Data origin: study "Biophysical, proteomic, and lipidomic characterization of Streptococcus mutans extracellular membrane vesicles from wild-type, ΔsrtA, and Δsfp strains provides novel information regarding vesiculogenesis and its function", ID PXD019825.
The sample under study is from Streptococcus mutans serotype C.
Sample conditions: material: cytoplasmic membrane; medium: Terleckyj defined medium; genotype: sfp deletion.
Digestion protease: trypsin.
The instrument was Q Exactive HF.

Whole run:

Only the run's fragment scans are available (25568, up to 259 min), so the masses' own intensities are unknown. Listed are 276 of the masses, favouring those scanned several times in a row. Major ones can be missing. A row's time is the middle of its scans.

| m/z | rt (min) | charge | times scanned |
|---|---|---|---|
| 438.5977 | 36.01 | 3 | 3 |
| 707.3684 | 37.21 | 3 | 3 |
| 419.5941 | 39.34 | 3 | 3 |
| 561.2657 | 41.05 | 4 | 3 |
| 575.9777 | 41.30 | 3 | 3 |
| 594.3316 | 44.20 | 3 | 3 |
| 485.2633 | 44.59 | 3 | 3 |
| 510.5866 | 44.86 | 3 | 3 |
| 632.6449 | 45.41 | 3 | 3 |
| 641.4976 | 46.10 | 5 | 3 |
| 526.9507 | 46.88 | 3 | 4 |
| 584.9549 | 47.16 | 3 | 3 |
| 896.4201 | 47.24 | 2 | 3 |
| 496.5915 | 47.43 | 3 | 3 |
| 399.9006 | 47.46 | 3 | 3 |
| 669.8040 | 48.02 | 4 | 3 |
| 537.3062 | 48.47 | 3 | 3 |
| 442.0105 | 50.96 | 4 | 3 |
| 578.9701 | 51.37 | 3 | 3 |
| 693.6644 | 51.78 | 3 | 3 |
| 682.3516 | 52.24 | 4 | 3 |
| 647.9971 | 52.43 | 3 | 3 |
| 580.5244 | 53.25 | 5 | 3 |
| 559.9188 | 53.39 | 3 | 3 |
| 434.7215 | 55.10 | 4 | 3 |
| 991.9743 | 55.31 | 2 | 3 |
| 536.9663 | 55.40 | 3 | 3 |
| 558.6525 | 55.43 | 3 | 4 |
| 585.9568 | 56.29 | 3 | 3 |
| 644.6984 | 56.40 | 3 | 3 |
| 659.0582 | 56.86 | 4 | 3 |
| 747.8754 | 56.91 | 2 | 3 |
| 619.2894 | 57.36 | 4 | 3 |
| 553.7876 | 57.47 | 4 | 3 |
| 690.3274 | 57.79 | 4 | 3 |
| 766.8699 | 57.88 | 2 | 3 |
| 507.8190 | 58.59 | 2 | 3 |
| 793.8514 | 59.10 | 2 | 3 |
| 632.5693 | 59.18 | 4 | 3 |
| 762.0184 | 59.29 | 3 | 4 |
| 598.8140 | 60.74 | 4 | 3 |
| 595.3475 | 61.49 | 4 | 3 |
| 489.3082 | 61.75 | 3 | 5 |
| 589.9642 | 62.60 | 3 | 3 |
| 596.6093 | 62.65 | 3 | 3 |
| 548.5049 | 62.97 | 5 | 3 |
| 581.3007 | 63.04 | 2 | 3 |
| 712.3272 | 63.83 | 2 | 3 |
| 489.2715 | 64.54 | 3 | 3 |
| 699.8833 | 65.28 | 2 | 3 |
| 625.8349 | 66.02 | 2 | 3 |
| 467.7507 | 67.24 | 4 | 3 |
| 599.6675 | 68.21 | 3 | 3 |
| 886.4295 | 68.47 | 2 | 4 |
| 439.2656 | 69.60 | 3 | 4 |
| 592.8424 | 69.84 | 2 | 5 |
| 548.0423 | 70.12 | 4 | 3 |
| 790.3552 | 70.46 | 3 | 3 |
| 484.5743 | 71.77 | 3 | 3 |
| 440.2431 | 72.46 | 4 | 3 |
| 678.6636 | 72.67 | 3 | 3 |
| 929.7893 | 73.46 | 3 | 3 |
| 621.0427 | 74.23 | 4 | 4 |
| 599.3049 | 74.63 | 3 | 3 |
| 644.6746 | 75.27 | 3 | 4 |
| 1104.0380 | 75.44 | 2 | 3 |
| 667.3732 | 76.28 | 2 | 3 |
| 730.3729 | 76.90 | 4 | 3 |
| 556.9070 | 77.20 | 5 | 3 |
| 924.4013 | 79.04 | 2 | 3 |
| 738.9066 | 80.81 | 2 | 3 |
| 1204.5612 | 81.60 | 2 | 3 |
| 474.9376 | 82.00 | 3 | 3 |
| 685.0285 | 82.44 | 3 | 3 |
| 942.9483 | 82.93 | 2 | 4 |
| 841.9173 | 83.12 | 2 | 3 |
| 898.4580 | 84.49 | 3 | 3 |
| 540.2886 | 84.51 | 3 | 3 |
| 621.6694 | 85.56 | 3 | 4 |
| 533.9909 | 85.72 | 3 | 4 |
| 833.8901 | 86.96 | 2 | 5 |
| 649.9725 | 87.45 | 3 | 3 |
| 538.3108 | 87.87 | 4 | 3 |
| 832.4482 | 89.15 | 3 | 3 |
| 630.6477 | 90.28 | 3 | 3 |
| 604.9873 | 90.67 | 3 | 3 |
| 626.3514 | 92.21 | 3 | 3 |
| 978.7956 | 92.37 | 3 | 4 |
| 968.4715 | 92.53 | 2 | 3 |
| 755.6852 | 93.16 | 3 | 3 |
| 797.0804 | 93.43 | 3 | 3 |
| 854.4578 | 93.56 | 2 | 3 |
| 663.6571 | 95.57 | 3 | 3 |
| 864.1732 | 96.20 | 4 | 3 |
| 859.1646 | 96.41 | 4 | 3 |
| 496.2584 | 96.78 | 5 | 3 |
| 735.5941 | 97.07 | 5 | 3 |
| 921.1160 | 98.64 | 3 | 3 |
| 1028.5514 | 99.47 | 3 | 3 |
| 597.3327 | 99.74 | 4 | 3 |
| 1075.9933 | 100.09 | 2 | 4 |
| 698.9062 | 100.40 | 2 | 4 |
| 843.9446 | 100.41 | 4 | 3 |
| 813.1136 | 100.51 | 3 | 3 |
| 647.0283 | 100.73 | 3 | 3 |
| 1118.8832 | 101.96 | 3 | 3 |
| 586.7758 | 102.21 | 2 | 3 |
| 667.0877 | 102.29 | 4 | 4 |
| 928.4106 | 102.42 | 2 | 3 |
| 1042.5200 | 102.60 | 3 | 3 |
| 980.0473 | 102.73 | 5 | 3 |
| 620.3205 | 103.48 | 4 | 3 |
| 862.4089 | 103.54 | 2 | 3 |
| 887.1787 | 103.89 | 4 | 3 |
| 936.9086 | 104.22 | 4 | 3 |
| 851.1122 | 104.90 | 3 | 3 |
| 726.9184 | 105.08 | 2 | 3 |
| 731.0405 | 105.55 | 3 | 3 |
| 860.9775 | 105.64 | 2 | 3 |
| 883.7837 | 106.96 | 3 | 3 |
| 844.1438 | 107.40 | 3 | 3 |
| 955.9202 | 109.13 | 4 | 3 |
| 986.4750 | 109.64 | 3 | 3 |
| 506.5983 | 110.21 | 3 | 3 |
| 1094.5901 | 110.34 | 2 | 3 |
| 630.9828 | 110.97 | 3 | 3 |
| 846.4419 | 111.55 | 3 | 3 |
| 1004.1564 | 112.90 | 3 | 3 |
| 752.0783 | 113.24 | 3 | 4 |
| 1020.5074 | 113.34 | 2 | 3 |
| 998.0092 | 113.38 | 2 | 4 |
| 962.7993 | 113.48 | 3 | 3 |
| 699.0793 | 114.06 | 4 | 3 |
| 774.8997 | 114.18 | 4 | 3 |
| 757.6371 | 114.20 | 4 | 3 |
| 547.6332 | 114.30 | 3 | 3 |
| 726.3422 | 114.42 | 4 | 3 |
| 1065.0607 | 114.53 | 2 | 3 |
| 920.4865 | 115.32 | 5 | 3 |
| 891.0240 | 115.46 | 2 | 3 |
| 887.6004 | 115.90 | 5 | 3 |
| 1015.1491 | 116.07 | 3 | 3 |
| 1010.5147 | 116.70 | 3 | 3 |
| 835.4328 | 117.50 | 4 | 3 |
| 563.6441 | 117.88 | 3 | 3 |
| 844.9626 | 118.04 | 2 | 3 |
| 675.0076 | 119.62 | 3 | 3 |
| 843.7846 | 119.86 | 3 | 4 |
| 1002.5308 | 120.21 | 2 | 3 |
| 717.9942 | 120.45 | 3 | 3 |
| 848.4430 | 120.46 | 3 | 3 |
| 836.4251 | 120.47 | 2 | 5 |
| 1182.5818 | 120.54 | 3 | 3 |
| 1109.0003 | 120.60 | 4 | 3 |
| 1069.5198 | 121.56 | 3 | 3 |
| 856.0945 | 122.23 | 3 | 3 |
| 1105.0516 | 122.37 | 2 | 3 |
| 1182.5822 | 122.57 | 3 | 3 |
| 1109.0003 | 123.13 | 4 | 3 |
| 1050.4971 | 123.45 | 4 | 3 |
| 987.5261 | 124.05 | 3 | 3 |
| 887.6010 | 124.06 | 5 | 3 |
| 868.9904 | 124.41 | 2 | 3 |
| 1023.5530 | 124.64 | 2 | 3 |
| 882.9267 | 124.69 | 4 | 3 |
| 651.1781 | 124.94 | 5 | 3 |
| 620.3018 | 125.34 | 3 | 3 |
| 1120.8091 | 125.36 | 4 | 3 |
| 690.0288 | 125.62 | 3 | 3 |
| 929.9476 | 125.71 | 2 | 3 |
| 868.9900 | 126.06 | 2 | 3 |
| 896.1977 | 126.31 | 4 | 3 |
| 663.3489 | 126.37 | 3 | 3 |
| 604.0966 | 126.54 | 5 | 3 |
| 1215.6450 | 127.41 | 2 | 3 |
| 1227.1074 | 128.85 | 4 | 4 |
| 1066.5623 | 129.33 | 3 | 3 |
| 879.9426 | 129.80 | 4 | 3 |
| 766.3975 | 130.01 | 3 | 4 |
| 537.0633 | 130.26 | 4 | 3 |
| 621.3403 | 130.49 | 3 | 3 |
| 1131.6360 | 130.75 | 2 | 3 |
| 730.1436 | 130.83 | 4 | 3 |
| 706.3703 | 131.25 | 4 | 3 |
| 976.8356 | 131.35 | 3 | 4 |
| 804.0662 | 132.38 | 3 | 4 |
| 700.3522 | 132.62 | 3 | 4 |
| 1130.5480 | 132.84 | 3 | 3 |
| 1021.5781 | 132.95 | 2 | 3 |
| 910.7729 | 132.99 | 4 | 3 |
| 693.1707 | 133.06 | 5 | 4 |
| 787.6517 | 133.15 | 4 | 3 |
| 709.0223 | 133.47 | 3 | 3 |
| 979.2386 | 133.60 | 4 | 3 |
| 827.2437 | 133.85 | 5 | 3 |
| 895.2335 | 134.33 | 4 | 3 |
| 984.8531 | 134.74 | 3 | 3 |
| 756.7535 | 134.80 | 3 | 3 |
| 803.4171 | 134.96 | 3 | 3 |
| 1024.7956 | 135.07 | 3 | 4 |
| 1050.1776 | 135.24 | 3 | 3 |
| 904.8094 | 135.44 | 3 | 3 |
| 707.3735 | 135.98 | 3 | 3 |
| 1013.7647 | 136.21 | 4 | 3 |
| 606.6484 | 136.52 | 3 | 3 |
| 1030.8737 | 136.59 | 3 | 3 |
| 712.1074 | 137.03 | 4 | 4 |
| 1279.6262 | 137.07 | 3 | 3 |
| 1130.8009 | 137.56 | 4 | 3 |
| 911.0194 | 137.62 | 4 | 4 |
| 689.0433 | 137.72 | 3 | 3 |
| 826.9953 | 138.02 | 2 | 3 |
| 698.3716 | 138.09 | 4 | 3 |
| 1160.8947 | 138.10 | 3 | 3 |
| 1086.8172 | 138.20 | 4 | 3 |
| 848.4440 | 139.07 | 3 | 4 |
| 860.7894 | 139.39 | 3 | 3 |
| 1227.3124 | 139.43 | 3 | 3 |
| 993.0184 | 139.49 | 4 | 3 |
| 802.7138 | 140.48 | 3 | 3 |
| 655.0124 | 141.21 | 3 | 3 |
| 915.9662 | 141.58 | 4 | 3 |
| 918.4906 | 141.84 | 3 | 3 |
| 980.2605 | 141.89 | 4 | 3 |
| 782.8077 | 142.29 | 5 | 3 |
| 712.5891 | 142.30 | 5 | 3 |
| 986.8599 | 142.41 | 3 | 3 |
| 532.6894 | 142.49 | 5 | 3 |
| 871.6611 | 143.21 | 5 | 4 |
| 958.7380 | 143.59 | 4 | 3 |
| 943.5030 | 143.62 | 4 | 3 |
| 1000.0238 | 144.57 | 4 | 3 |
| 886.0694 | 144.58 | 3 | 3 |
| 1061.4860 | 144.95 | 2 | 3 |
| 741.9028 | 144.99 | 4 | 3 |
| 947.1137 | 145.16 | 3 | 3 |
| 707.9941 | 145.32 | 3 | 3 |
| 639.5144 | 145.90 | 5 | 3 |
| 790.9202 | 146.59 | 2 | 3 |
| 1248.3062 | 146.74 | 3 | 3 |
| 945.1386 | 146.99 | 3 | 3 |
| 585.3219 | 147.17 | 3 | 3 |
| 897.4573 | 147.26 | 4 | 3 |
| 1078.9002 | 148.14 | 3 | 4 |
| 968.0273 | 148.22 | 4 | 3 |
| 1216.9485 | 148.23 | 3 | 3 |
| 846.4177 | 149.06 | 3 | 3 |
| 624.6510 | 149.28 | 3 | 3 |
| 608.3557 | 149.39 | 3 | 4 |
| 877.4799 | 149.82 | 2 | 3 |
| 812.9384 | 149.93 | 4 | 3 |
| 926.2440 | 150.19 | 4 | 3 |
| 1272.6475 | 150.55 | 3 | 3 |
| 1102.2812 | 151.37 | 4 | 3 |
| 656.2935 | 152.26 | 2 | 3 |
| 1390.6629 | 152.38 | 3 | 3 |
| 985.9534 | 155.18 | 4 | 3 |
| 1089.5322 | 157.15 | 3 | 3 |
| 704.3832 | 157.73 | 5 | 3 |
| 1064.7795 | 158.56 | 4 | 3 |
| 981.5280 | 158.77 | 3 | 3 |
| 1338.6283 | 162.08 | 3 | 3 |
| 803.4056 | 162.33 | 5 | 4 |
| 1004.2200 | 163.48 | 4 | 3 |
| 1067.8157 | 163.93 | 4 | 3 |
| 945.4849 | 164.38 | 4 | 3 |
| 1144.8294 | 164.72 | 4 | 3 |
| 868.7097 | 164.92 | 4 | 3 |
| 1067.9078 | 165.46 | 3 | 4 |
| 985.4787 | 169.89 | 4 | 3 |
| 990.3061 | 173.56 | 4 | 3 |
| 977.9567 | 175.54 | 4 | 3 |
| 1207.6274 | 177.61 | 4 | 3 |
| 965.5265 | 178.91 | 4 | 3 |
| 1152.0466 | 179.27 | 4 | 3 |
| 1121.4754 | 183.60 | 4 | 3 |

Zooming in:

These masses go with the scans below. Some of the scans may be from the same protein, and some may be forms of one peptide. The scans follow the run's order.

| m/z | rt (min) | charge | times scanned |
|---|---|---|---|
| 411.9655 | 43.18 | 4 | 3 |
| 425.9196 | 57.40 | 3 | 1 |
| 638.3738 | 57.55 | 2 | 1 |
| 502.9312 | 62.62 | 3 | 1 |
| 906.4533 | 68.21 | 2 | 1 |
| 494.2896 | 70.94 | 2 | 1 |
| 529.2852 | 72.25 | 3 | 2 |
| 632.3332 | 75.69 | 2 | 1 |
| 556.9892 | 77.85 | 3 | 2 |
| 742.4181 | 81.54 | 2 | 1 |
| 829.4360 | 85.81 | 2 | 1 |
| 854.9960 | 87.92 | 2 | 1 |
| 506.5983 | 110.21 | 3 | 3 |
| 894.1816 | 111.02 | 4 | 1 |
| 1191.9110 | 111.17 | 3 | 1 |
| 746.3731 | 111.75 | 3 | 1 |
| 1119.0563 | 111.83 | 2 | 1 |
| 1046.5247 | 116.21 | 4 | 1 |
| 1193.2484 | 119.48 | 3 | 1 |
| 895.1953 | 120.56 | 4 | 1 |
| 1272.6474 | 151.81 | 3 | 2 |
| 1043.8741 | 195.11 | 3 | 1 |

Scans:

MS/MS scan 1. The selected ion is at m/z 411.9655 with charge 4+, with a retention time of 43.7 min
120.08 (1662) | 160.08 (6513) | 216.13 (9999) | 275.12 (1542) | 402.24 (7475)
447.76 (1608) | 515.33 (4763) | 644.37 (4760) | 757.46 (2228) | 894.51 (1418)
Peaks accounted for: y4 at 402.24, y5 +L at 515.33, y6 +E at 644.37, y7 +L at 757.46, y8 +H at 894.51, y8^2 at 447.76, int. HH at 275.12, immonium F at 120.08
Peptide: MTPFHHHLELGGLR (high, 90%)
Protein: Phospho-N-acetylmuramoyl-pentapeptide-transferase (mraY, Q8DVM4)

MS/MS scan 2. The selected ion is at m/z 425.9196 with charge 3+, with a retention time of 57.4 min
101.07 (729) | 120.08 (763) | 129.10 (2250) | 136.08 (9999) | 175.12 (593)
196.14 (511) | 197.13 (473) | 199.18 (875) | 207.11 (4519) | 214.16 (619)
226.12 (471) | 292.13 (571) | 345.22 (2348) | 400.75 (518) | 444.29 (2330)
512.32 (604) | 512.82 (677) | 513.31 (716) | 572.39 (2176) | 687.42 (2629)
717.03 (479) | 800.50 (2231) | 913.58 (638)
Peaks accounted for: y1 +R at 175.12, y3 +GL at 345.22, y4 +V at 444.29, y5 +K at 572.39, y6 +D at 687.42, y7 +L at 800.50, y7^2 at 400.75, y8 +L at 913.58, y9-H2O^2 at 512.32, y9-NH3^2 at 512.82, a2 at 207.11, int. YQ at 292.13, immonium Q at 101.07, immonium Y at 136.08
Peptide: AYQLLDKVGLR (very high, 99%)
Protein: Amino acid ABC transporter ATP-binding protein (IGS65_005115, A0AAX1K0P0)

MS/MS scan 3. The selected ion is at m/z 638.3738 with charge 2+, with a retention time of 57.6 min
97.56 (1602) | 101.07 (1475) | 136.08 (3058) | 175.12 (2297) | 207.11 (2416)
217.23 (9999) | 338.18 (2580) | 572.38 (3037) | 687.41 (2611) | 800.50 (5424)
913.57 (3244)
Same neutral mass as scan 2, in a different charge state and at about the same time. The peaks in common include scan 2's y1, y5, y6, y7 and y8.
Peaks accounted for: y1 +R at 175.12, y5 at 572.38, y6 +D at 687.41, y7 +L at 800.50, y8 +L at 913.57, a2 at 207.11, immonium Q at 101.07, immonium Y at 136.08
Peptide: AYQLLDKVGLR (very high, 99%)
Protein: Amino acid ABC transporter ATP-binding protein (IGS65_005115, A0AAX1K0P0)

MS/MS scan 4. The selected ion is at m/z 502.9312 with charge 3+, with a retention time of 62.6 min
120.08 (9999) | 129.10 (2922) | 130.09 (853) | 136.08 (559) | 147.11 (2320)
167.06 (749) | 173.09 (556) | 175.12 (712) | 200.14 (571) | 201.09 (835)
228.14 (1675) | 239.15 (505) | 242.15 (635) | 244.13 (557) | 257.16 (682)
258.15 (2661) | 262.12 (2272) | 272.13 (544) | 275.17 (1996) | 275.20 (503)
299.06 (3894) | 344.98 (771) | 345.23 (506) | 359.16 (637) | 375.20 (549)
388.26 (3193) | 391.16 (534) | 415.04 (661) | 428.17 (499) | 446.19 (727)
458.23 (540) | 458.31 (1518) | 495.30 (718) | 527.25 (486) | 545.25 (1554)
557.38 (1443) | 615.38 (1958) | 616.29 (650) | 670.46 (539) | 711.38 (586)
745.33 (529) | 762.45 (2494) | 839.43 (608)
Peaks accounted for: y1 +K at 147.11, y2 +Q at 275.17, y3 +L at 388.26, y5 +NI at 615.38, y6 +F at 762.45, b2 +DK at 244.13, b3 +D at 359.16, b4 +S at 446.19, b5 +V at 545.25, b6 +A at 616.29, b7 +E at 745.33, y1-H2O at 129.10, y1-NH3 at 130.09, y2-H2O at 257.16, y2-NH3 at 258.15, b4-H2O at 428.17, b5-H2O at 527.25, int. AE-CO at 173.09, int. NI-CO at 200.14, int. AE at 201.09, int. NI at 228.14, int. LQ at 242.15, int. FN at 262.12, int. FNI at 375.20, int. EFN at 391.16, immonium F at 120.08
Peptide: DKDSVAEFNILQK (very high, 99%)
Protein: Ribosome-binding ATPase YchF (ychF, Q8DWN6)
Further peaks fit a co-eluting peptide: RLPQTDQLVLLGR/3 at m/z 503.63, with y1 at 175.12, y3 at 345.23, y4 at 458.31, b4 at 495.30, y5 at 557.38, y6 at 670.46, b6 at 711.38, b7 at 839.43

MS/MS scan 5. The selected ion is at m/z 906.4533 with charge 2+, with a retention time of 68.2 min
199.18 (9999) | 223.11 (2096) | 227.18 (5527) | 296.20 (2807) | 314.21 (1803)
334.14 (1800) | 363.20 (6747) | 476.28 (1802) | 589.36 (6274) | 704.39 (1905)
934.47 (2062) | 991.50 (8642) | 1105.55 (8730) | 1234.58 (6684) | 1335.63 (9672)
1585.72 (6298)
Peaks accounted for: y3 +STR at 363.20, y4 +I at 476.28, y5 +I at 589.36, y6 +D at 704.39, y8 +TE at 934.47, y9 +G at 991.50, y10 +N at 1105.55, y11 +E at 1234.58, y12 +T at 1335.63, y14 +SY at 1585.72, b2 +IL at 227.18, b3 +S at 314.21, b3-H2O at 296.20, a2 at 199.18
Peptide: ILSYTENGTEDIISTR (very high, 99%)
Protein: Global transcriptional regulator Spx (spx, Q8DU17)

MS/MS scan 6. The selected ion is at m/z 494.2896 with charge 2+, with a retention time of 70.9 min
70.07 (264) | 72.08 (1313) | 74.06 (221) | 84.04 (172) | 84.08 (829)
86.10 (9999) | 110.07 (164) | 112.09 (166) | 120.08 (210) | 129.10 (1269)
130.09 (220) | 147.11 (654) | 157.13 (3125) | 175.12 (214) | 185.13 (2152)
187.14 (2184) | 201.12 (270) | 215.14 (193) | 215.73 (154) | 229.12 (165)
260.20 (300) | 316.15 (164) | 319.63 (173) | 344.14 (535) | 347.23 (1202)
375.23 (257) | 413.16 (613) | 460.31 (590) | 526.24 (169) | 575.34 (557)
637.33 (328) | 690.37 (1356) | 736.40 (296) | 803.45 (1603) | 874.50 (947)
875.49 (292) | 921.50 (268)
Peaks accounted for: y1 +K at 147.11, y2 +L at 260.20, y3 +S at 347.23, y4 +I at 460.31, y5 +D at 575.34, y6 +D at 690.37, y7 +L at 803.45, b2 +LA at 185.13, y1-H2O at 129.10, y1-NH3 at 130.09, a2 at 157.13, int. IS at 201.12, int. LD at 229.12, int. DIS at 316.15, int. LDD at 344.14, immonium K-NH3 at 84.08, immonium L/I at 86.10
Peptide: LALDDISLK (very high, 99%)
Protein: ABC transporter ATP-binding protein (IGS65_002335, A0AAX1K3Q0)

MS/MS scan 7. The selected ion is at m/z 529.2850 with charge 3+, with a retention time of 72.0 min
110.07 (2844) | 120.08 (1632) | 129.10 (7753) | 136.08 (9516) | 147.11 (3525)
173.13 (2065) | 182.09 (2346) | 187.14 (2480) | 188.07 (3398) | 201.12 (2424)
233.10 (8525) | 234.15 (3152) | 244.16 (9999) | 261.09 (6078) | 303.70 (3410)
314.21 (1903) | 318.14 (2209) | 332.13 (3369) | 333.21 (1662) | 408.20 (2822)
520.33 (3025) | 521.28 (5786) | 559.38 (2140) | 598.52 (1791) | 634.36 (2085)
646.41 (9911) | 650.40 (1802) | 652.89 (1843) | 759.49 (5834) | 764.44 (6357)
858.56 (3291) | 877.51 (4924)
Peaks accounted for: y1 +K at 147.11, y2 +P at 244.16, y6 at 650.40, y7 +N at 764.44, b2 +ME at 261.09, b3 +A at 332.13, y1-H2O at 129.10, a2 at 233.10, int. NGVH at 408.20, immonium H at 110.07, immonium Y at 136.08
Peptide: MEAYTLINGVHIPK (high, 90%)
Protein: Reductase (SMU_837, Q8DUR6)
Further peaks fit a co-eluting peptide: QAVLSLLVSK/2 at m/z 529.33, with y2 at 234.15, y3 at 333.21, y5 at 559.38, y6 at 646.41, y7 at 759.49, y8 at 858.56

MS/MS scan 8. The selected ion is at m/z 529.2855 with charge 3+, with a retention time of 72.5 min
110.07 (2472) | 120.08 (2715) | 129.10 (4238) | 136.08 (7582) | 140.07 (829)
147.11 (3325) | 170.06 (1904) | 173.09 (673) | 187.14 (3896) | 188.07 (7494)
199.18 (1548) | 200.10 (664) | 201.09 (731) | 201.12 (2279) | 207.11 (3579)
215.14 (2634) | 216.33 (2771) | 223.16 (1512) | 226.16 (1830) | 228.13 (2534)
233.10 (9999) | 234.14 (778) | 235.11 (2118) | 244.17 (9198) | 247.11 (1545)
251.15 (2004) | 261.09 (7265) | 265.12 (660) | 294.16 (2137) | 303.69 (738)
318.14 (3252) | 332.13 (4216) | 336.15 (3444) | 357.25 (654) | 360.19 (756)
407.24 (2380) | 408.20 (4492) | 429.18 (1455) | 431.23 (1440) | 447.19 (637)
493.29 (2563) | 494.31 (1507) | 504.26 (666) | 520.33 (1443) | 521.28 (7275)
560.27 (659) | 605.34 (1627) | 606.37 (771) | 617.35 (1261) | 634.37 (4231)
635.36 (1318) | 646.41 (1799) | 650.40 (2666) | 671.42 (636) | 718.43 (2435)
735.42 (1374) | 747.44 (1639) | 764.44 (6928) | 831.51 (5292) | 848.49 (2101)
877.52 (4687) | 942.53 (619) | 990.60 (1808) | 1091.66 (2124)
The same precursor as scan 7. The peaks in common include that scan's b2, b3, y1, y2, y6 and y7.
Peaks accounted for: y1 +K at 147.11, y2 +P at 244.17, y3 +I at 357.25, y4 +H at 494.31, y6 +GV at 650.40, y7 +N at 764.44, y8 +I at 877.52, y9 +L at 990.60, y10 +T at 1091.66, b2 +ME at 261.09, b3 +A at 332.13, y1-H2O at 129.10, y2-H2O at 226.16, a2 at 233.10, int. GVH at 294.16, int. AYT-H2O at 318.14, int. AYT at 336.15, int. GVHI at 407.24, int. NGVH at 408.20, immonium H at 110.07, immonium Y at 136.08
Peptide: MEAYTLINGVHIPK (very high, 99%)
Protein: Reductase (SMU_837, Q8DUR6)

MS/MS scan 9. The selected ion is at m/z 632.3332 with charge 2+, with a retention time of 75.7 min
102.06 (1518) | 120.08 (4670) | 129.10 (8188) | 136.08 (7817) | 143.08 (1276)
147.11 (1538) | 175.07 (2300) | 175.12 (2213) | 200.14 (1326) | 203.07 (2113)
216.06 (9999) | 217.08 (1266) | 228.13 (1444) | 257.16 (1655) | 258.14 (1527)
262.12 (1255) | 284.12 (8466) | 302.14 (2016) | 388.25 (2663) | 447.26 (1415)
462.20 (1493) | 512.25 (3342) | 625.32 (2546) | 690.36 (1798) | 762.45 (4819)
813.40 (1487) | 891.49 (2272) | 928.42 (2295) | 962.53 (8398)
Relative to scan 4, this peptide measures about 243.12 Da lighter. Recurring here: scan 4's y1, y3 and y6. Shifted by that mass: that scan's b4 to 203.07 (b2 here), b5 to 302.14 (b3 here).
Peaks accounted for: y1 +K at 147.11, y3 +LQ at 388.25, y6 +FNI at 762.45, y7 +E at 891.49, y8 +A at 962.53, b2 +DS at 203.07, b3 +V at 302.14, y1-H2O at 129.10, y2-H2O at 257.16, y2-NH3 at 258.14, b3-H2O at 284.12, a2 at 175.07, int. NI-CO at 200.14, int. NI at 228.13, int. FN at 262.12, int. AEFN at 462.20, immonium E at 102.06, immonium F at 120.08
Peptide: DSVAEFNILQK (very high, 99%)
Protein: Ribosome-binding ATPase YchF (ychF, Q8DWN6)

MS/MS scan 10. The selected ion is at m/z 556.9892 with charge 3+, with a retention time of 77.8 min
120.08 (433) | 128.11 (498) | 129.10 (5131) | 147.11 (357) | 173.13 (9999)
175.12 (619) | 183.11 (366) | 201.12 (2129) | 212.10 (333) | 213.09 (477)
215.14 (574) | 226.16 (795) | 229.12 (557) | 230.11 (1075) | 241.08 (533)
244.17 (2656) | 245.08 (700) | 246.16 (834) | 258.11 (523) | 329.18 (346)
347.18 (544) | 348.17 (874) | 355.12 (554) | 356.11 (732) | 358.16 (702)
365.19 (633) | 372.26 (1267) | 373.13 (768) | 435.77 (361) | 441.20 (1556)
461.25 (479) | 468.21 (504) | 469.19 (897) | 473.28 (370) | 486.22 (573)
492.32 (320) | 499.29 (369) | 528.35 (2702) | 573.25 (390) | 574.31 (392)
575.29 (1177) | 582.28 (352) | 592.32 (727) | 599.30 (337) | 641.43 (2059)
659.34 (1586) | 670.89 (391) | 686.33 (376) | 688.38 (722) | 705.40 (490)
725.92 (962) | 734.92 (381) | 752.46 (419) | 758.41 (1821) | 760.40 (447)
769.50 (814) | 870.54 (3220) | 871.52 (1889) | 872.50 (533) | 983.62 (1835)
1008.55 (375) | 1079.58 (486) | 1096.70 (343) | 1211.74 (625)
Peaks accounted for: y1 +K at 147.11, y2 +P at 244.17, y3 +K at 372.26, y5 +GV at 528.35, y6 +L at 641.43, y7 +Q at 769.50, y8 +T at 870.54, y8^2 at 435.77, y9 +I at 983.62, y9^2 at 492.32, y10 +I at 1096.70, y11 +D at 1211.74, y12^2 +E at 670.89, y13^2 +Q at 734.92, b2 +SL at 201.12, b3 +Q at 329.18, b5 +ED at 573.25, b6 +I at 686.33, y1-H2O at 129.10, y2-H2O at 226.16, y7-NH3 at 752.46, y13-H2O^2 at 725.92, b2-H2O at 183.11, b4-NH3 at 441.20, a2 at 173.13, int. TQ-H2O at 212.10, int. IT at 215.14, int. DI at 229.12, int. TQ at 230.11, int. ED at 245.08, int. QE at 258.11, int. QED-H2O at 355.12, int. EDI at 358.16, int. QED at 373.13, int. LQED at 486.22
Peptide: SLQEDIITQLGVKPK (very high, 99%)
Protein: NH(3)-dependent NAD(+) synthetase (nadE, Q8CWY4)
Further peaks fit a co-eluting peptide: QVHINIVEIKSPDLDAHLVGENIAR/5 at m/z 556.91, with y1 at 175.12, y2 at 246.16, b3 at 365.19, y4 at 473.28, b5 at 592.32, y6 at 659.34, b6 at 705.40, y7 at 758.41, y9 at 1008.55

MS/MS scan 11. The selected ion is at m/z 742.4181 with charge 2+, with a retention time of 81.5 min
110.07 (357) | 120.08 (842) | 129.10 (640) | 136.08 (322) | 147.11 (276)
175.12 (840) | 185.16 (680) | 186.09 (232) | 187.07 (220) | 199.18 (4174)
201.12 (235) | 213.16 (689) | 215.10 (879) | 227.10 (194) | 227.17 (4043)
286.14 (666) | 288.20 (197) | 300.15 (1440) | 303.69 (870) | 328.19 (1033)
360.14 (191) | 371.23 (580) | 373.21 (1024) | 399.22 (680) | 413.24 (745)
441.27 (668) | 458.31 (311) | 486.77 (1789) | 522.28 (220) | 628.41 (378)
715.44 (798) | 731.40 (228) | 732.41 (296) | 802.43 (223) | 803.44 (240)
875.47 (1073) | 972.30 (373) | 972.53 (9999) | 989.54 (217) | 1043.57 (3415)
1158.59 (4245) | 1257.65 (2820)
Peaks accounted for: y1 +R at 175.12, y2 +I at 288.20, y4 +GL at 458.31, y6 +GI at 628.41, y7 +S at 715.44, y8 +C[Carbamidomethyl] at 875.47, y9 +P at 972.53, y9^2 at 486.77, y10 +A at 1043.57, y10^2 at 522.28, y11 +D at 1158.59, y12 +V at 1257.65, b2 +IL at 227.17, b4 +VD at 441.27, a2 at 199.18, int. LV-CO at 185.16, int. DA at 187.07, int. LV at 213.16, int. VD at 215.10, int. VDA at 286.14, int. LVD at 328.19, int. LVDA at 399.22
Peptide: ILVDAPC[Carbamidomethyl]SGIGLIR (very high, 99%)
Protein: 16S rRNA (cytosine(967)-C(5))-methyltransferase (rsmB, A0AAX1K0Y0)

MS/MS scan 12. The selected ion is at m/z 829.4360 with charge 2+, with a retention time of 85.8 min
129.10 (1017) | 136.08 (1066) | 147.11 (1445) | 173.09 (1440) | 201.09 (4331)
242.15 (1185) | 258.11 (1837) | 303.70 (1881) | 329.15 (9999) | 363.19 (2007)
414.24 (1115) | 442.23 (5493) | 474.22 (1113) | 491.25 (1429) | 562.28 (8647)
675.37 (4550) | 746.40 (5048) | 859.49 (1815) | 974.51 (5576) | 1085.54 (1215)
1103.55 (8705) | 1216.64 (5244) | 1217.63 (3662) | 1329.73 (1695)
Peaks accounted for: y1 +K at 147.11, y3 +SE at 363.19, y4 +Q at 491.25, y5 +A at 562.28, y6 +I at 675.37, y7 +A at 746.40, y8 +L at 859.49, y9 +D at 974.51, y10 +E at 1103.55, y11 +L at 1216.64, y12 +L at 1329.73, b2 +AE at 201.09, b3 +Q at 329.15, b4 +L at 442.23, y1-H2O at 129.10, y4-NH3 at 474.22, y10-H2O at 1085.54, a2 at 173.09, int. QL at 242.15, int. EQ at 258.11
Peptide: AEQLLEDLAIAQSEK (very high, 99%)
Protein: ABC transporter ATP-binding protein (IGS65_002335, A0AAX1K3Q0)

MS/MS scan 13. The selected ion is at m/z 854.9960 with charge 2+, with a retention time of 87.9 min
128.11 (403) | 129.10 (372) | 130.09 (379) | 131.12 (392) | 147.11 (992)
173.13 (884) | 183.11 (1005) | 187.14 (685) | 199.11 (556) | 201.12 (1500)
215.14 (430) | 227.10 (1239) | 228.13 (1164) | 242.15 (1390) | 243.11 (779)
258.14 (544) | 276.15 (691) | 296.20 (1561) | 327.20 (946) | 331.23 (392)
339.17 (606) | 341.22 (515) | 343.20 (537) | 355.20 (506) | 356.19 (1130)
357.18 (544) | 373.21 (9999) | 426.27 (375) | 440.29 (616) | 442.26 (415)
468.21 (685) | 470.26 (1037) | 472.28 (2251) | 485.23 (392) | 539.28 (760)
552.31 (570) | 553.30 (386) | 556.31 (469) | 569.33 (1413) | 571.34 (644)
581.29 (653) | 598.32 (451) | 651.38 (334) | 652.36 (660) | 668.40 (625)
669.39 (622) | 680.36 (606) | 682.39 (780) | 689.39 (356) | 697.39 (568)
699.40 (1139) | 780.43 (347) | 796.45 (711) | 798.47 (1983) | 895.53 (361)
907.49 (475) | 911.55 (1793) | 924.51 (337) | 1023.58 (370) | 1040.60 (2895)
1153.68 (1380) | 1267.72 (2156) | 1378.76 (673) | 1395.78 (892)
Peaks accounted for: y1 +K at 147.11, b2 +NL at 228.13, b3 +I at 341.22, b5 +ID at 569.33, b7 +NL at 796.45, b13^2 at 780.43, y1-H2O at 129.10, y1-NH3 at 130.09
Peptide: NLIIDNLMKIIDYK picked at isotope +3 (moderate, 65%)
Protein: site-specific DNA-methyltransferase (adenine-specific) (IGS65_007885, A0AAX1K2D3), if the peptide is right

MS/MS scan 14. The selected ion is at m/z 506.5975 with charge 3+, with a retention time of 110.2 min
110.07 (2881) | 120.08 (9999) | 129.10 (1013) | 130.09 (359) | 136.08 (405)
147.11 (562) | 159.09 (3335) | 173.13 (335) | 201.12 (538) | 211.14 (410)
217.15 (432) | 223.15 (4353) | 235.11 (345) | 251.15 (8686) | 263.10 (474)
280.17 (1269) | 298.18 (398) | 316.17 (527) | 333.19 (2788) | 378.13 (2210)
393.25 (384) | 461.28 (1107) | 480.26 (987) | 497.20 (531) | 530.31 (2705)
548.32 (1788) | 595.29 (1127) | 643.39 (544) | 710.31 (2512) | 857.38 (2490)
Peaks accounted for: y1 +K at 147.11, y2 +W at 333.19, y3 +F at 480.26, y4 +D at 595.29, y5 +D at 710.31, y6 +F at 857.38, b2 +HL at 251.15, b4 +PI at 461.28, b5 +S at 548.32, y1-H2O at 129.10, y1-NH3 at 130.09, y2-NH3 at 316.17, b5-H2O at 530.31, b6-H2O at 643.39, a2 at 223.15, int. IS-CO at 173.13, int. IS at 201.12, int. LP at 211.14, int. FD-CO at 235.11, int. FD at 263.10, int. PIS-H2O at 280.17, int. PIS at 298.18, int. FDD at 378.13, immonium H at 110.07, immonium F at 120.08, immonium W at 159.09
Peptide: HLPISIFDDFWK (very high, 99%)
Protein: NH(3)-dependent NAD(+) synthetase (nadE, Q8CWY4)

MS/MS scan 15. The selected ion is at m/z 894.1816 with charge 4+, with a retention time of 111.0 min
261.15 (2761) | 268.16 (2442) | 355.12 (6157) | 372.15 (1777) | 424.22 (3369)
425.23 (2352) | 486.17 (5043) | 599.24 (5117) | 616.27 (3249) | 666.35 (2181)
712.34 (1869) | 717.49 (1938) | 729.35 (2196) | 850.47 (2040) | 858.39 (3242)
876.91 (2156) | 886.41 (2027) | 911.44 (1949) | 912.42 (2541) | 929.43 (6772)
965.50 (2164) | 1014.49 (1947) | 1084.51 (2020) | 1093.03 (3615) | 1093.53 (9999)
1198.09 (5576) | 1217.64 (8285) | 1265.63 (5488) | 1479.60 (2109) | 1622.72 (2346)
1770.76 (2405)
Peaks accounted for: y2 +NK at 261.15, y3 +Y at 424.22, y5 +NK at 666.35, y7 +LA at 850.47, y8 +D at 965.50, y9 +Q at 1093.53, y11 +TA at 1265.63, y20^2 at 1093.03, y22^2 +PL at 1198.09, b3 +QNE at 372.15, b5 +MI at 616.27, b6 +L at 729.35, b7 +E at 858.39, b8 +A at 929.43, y15-NH3^2 at 876.91, y20-NH3^2 at 1084.51, b3-NH3 at 355.12, b4-NH3 at 486.17, b5-NH3 at 599.24, b6-NH3 at 712.34, b8-H2O at 911.44, b8-NH3 at 912.42, int. PLG at 268.16
Peptide: QNEMILEAYSPLGTGSIFDNQTAQDLANKYNK (high, 90%)
Protein: Reductase (SMU_837, Q8DUR6)

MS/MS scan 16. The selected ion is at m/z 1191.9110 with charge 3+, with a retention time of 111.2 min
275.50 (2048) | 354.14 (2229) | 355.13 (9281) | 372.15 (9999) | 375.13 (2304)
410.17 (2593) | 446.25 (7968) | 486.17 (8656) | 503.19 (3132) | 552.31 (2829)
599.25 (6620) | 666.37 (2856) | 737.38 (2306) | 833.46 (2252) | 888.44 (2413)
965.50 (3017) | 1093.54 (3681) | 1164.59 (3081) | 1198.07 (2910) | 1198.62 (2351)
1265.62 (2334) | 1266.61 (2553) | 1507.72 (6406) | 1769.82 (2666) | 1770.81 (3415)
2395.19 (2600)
Same neutral mass as scan 15, in a different charge state and at about the same time. Recurring here: that scan's b3, y8, y9, y11 and y22^2.
Peaks accounted for: y4 at 552.31, y5 +N at 666.37, y6 +A at 737.38, y8 +DL at 965.50, y9 +Q at 1093.54, y10 +A at 1164.59, y11 +T at 1265.62, y13 +NQ at 1507.72, y15 +FD at 1769.82, y22 at 2395.19, y22^2 at 1198.07, b3 +QNE at 372.15, b4 +M at 503.19, y7-NH3 at 833.46, b3-H2O at 354.14, b3-NH3 at 355.13, b4-NH3 at 486.17, b5-NH3 at 599.25, int. NEM at 375.13, y11 isotope at 1266.61, y15 isotope at 1770.81
Peptide: QNEMILEAYSPLGTGSIFDNQTAQDLANKYNK (high, 90%)
Protein: Reductase (SMU_837, Q8DUR6)

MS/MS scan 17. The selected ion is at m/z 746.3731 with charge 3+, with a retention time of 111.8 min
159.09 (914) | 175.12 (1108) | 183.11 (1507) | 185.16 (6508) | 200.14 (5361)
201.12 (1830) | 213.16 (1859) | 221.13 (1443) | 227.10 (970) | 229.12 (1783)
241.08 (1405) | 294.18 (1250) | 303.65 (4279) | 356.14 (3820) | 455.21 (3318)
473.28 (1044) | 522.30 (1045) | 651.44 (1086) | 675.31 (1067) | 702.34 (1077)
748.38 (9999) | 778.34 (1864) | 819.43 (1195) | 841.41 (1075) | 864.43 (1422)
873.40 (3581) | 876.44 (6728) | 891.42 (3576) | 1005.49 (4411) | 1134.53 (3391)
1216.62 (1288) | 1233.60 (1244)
Peaks accounted for: y2 +FK at 294.18, y4 +EV at 522.30, y6 +PE at 748.38, y7 +A at 819.43, y8 +G at 876.44, y9 +E at 1005.49, y10 +E at 1134.53, y11 +V at 1233.60, b2 +VI at 213.16, b7 at 778.34, b8 +I at 891.42, a2 at 185.16, int. VE-CO at 201.12, int. PE at 227.10, int. VE at 229.12, int. PEE at 356.14, int. PEEV at 455.21
Peptide: VIFMDDGIIVEEGAPEEVFK (very high, 99%)
Protein: Amino acid ABC transporter ATP-binding protein (IGS65_005115, A0AAX1K0P0)

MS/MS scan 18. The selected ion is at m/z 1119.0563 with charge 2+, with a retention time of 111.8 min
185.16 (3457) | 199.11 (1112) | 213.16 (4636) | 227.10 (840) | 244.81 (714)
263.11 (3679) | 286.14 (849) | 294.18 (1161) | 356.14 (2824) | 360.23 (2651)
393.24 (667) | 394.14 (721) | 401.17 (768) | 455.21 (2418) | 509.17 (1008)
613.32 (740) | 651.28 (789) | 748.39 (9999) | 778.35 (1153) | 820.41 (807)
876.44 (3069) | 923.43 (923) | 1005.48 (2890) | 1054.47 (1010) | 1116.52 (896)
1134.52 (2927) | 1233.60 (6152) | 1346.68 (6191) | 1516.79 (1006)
Same neutral mass as scan 17, at another charge and at about the same time. The peaks in common include scan 17's b2, b7, y2, y6, y8, y9, y10 and y11.
Peaks accounted for: y2 +FK at 294.18, y3 +V at 393.24, y6 +PEE at 748.39, y8 +GA at 876.44, y9 +E at 1005.48, y10 +E at 1134.52, y11 +V at 1233.60, y12 +I at 1346.68, y14 +GI at 1516.79, b2 +VI at 213.16, b3 +F at 360.23, b7 at 778.35, y10-H2O at 1116.52, a2 at 185.16, int. PE-CO at 199.11, int. PE at 227.10, int. DGI at 286.14, int. PEE at 356.14, int. FMD at 394.14, int. DDGI at 401.17, int. PEEV at 455.21, int. FMDD at 509.17
Peptide: VIFMDDGIIVEEGAPEEVFK (very high, 99%)
Protein: Amino acid ABC transporter ATP-binding protein (IGS65_005115, A0AAX1K0P0)

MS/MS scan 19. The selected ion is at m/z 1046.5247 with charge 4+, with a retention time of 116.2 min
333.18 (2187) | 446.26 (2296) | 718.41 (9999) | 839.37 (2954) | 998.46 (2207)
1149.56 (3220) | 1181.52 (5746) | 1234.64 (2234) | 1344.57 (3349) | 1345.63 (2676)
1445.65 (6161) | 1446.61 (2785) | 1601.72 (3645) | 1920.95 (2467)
Peaks accounted for: y3 +EGK at 333.18, y4 +L at 446.26, y7 +DDY at 839.37, y10 +NDI at 1181.52, y11 +Y at 1344.57, y12 +T at 1445.65, y14 +GV at 1601.72, b6 at 718.41, b21^2 at 1149.56, b23^2 +VA at 1234.64, y18-H2O^2 at 998.46
Peptide: ALYEKIPTADLEENKPGIADEVALGVTYNDIDDYLEGK picked at isotope +1 (high, 90%)
Protein: NH(3)-dependent NAD(+) synthetase (nadE, Q8CWY4)

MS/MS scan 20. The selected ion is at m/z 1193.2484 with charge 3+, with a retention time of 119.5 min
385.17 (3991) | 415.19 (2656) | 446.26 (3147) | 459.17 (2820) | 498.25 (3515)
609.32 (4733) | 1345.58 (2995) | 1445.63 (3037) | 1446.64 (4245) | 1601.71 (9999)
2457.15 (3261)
Peaks accounted for: y4 at 446.26, y5 +Y at 609.32, y12 at 1445.63, y14 +GV at 1601.71, b5 at 498.25, int. PTAD at 385.17, int. DIDD at 459.17, y12 isotope at 1446.64
Peptide: IPTADLEENKPGIADEVALGVTYNDIDDYLEGK (low, 60%)
Protein: NH(3)-dependent NAD(+) synthetase (nadE, Q8CWY4), if the peptide is right

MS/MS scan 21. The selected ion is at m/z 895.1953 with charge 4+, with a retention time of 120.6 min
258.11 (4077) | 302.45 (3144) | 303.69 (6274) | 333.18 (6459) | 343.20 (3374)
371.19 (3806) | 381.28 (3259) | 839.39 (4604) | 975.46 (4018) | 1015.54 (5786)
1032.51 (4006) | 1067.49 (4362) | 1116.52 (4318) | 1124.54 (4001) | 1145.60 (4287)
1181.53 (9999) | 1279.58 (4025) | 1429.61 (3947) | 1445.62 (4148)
Peaks accounted for: y3 +EGK at 333.18, y7 at 839.39, y9 +DI at 1067.49, y10 +N at 1181.53, y12 +TY at 1445.62
Peptide: IPTADLEENKPGIADEVALGVTYNDIDDYLEGK (low, 60%)
Protein: NH(3)-dependent NAD(+) synthetase (nadE, Q8CWY4), if the peptide is right

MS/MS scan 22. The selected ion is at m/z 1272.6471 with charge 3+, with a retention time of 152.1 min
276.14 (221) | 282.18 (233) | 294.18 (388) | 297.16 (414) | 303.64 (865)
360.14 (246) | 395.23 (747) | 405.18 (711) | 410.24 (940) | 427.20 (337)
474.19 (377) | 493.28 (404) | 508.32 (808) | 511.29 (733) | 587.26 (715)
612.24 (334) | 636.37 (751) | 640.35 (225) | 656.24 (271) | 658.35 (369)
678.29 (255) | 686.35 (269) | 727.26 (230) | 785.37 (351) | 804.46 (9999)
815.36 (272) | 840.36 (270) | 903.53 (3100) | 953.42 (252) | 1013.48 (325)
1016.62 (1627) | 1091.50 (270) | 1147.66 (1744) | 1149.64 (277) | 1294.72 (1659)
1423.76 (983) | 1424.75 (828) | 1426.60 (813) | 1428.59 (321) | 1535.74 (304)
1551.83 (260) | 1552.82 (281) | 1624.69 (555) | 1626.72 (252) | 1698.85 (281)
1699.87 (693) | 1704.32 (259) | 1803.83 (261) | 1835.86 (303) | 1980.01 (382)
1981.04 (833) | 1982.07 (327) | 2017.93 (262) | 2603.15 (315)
Peaks accounted for: no ion series assigned
Peptide: none found

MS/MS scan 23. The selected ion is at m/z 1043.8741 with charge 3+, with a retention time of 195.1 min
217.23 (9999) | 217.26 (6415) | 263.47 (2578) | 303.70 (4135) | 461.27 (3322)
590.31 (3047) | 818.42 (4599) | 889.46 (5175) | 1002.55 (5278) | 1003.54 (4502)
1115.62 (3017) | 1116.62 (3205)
Peaks accounted for: y4 at 461.27, y5 +E at 590.31, y7 +DL at 818.42, y8 +A at 889.46, y9 +L at 1002.55, y10 +I at 1115.62, y10 isotope at 1116.62
Peptide: ESDFVDPIADIETINLELILADLESINK (low, 60%)
Protein: Ribosome-binding ATPase YchF (ychF, Q8DWN6), if the peptide is right

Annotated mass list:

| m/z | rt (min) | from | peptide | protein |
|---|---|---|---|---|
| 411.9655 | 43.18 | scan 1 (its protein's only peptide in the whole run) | MTPFHHHLELGGLR | mraY (rests on one peptide) |
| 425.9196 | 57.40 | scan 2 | AYQLLDKVGLR | Amino acid ABC transporter ATP-binding protein (A0AAX1K0P0) |
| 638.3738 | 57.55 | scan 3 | AYQLLDKVGLR | Amino acid ABC transporter ATP-binding protein (A0AAX1K0P0) |
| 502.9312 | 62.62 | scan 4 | DKDSVAEFNILQK | ychF |
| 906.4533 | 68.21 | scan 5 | ILSYTENGTEDIISTR | spx |
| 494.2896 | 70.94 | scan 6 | LALDDISLK | ABC transporter ATP-binding protein (A0AAX1K3Q0) |
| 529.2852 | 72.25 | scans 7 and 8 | MEAYTLINGVHIPK | Reductase (Q8DUR6) |
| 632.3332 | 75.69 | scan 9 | DSVAEFNILQK | ychF |
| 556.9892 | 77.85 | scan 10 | SLQEDIITQLGVKPK | nadE |
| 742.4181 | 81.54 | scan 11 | ILVDAPC[Carbamidomethyl]SGIGLIR | rsmB |
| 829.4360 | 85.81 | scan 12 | AEQLLEDLAIAQSEK | ABC transporter ATP-binding protein (A0AAX1K3Q0) |
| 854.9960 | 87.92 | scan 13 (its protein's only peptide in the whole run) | NLIIDNLMKIIDYK picked at isotope +3 (uncertain) | site-specific DNA-methyltransferase (adenine-specific) (A0AAX1K2D3), if the peptide is right (rests on one peptide) |
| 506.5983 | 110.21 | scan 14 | HLPISIFDDFWK | nadE |
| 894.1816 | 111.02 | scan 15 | QNEMILEAYSPLGTGSIFDNQTAQDLANKYNK | Reductase (Q8DUR6) |
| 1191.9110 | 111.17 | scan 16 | QNEMILEAYSPLGTGSIFDNQTAQDLANKYNK | Reductase (Q8DUR6) |
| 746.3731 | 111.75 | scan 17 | VIFMDDGIIVEEGAPEEVFK | Amino acid ABC transporter ATP-binding protein (A0AAX1K0P0) |
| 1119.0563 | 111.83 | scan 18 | VIFMDDGIIVEEGAPEEVFK | Amino acid ABC transporter ATP-binding protein (A0AAX1K0P0) |
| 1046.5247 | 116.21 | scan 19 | ALYEKIPTADLEENKPGIADEVALGVTYNDIDDYLEGK picked at isotope +1 | nadE |
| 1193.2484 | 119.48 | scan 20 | IPTADLEENKPGIADEVALGVTYNDIDDYLEGK (uncertain) | nadE, if the peptide is right |
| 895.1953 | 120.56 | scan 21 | IPTADLEENKPGIADEVALGVTYNDIDDYLEGK (uncertain) | nadE, if the peptide is right |
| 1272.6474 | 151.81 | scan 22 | unknown | - |
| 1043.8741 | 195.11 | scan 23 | ESDFVDPIADIETINLELILADLESINK (uncertain) | ychF, if the peptide is right |

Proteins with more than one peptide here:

- Scans 2, 3, 17 and 18: 2 peptides of Amino acid ABC transporter ATP-binding protein (IGS65_005115, A0AAX1K0P0). These scans cover residues 121-131 and 210-229 of its 244 residues.
- Scans 4 and 9: 2 peptides of Ribosome-binding ATPase YchF (ychF, Q8DWN6). These scans cover residues 160-172 of its 371 residues. Scan 23 may belong here too.
- Scans 6 and 12: 2 peptides of ABC transporter ATP-binding protein (IGS65_002335, A0AAX1K3Q0). These scans cover residues 21-29 and 113-127 of its 235 residues.
- Scans 7, 8, 15 and 16: 2 peptides of Reductase (SMU_837, Q8DUR6). These scans cover residues 1-14 and 186-217 of its 280 residues.
- Scans 10, 14 and 19: 3 peptides of NH(3)-dependent NAD(+) synthetase (nadE, Q8CWY4). These scans cover residues 2-16, 204-241 and 263-274 of its 274 residues. Scans 20 and 21 may belong here too.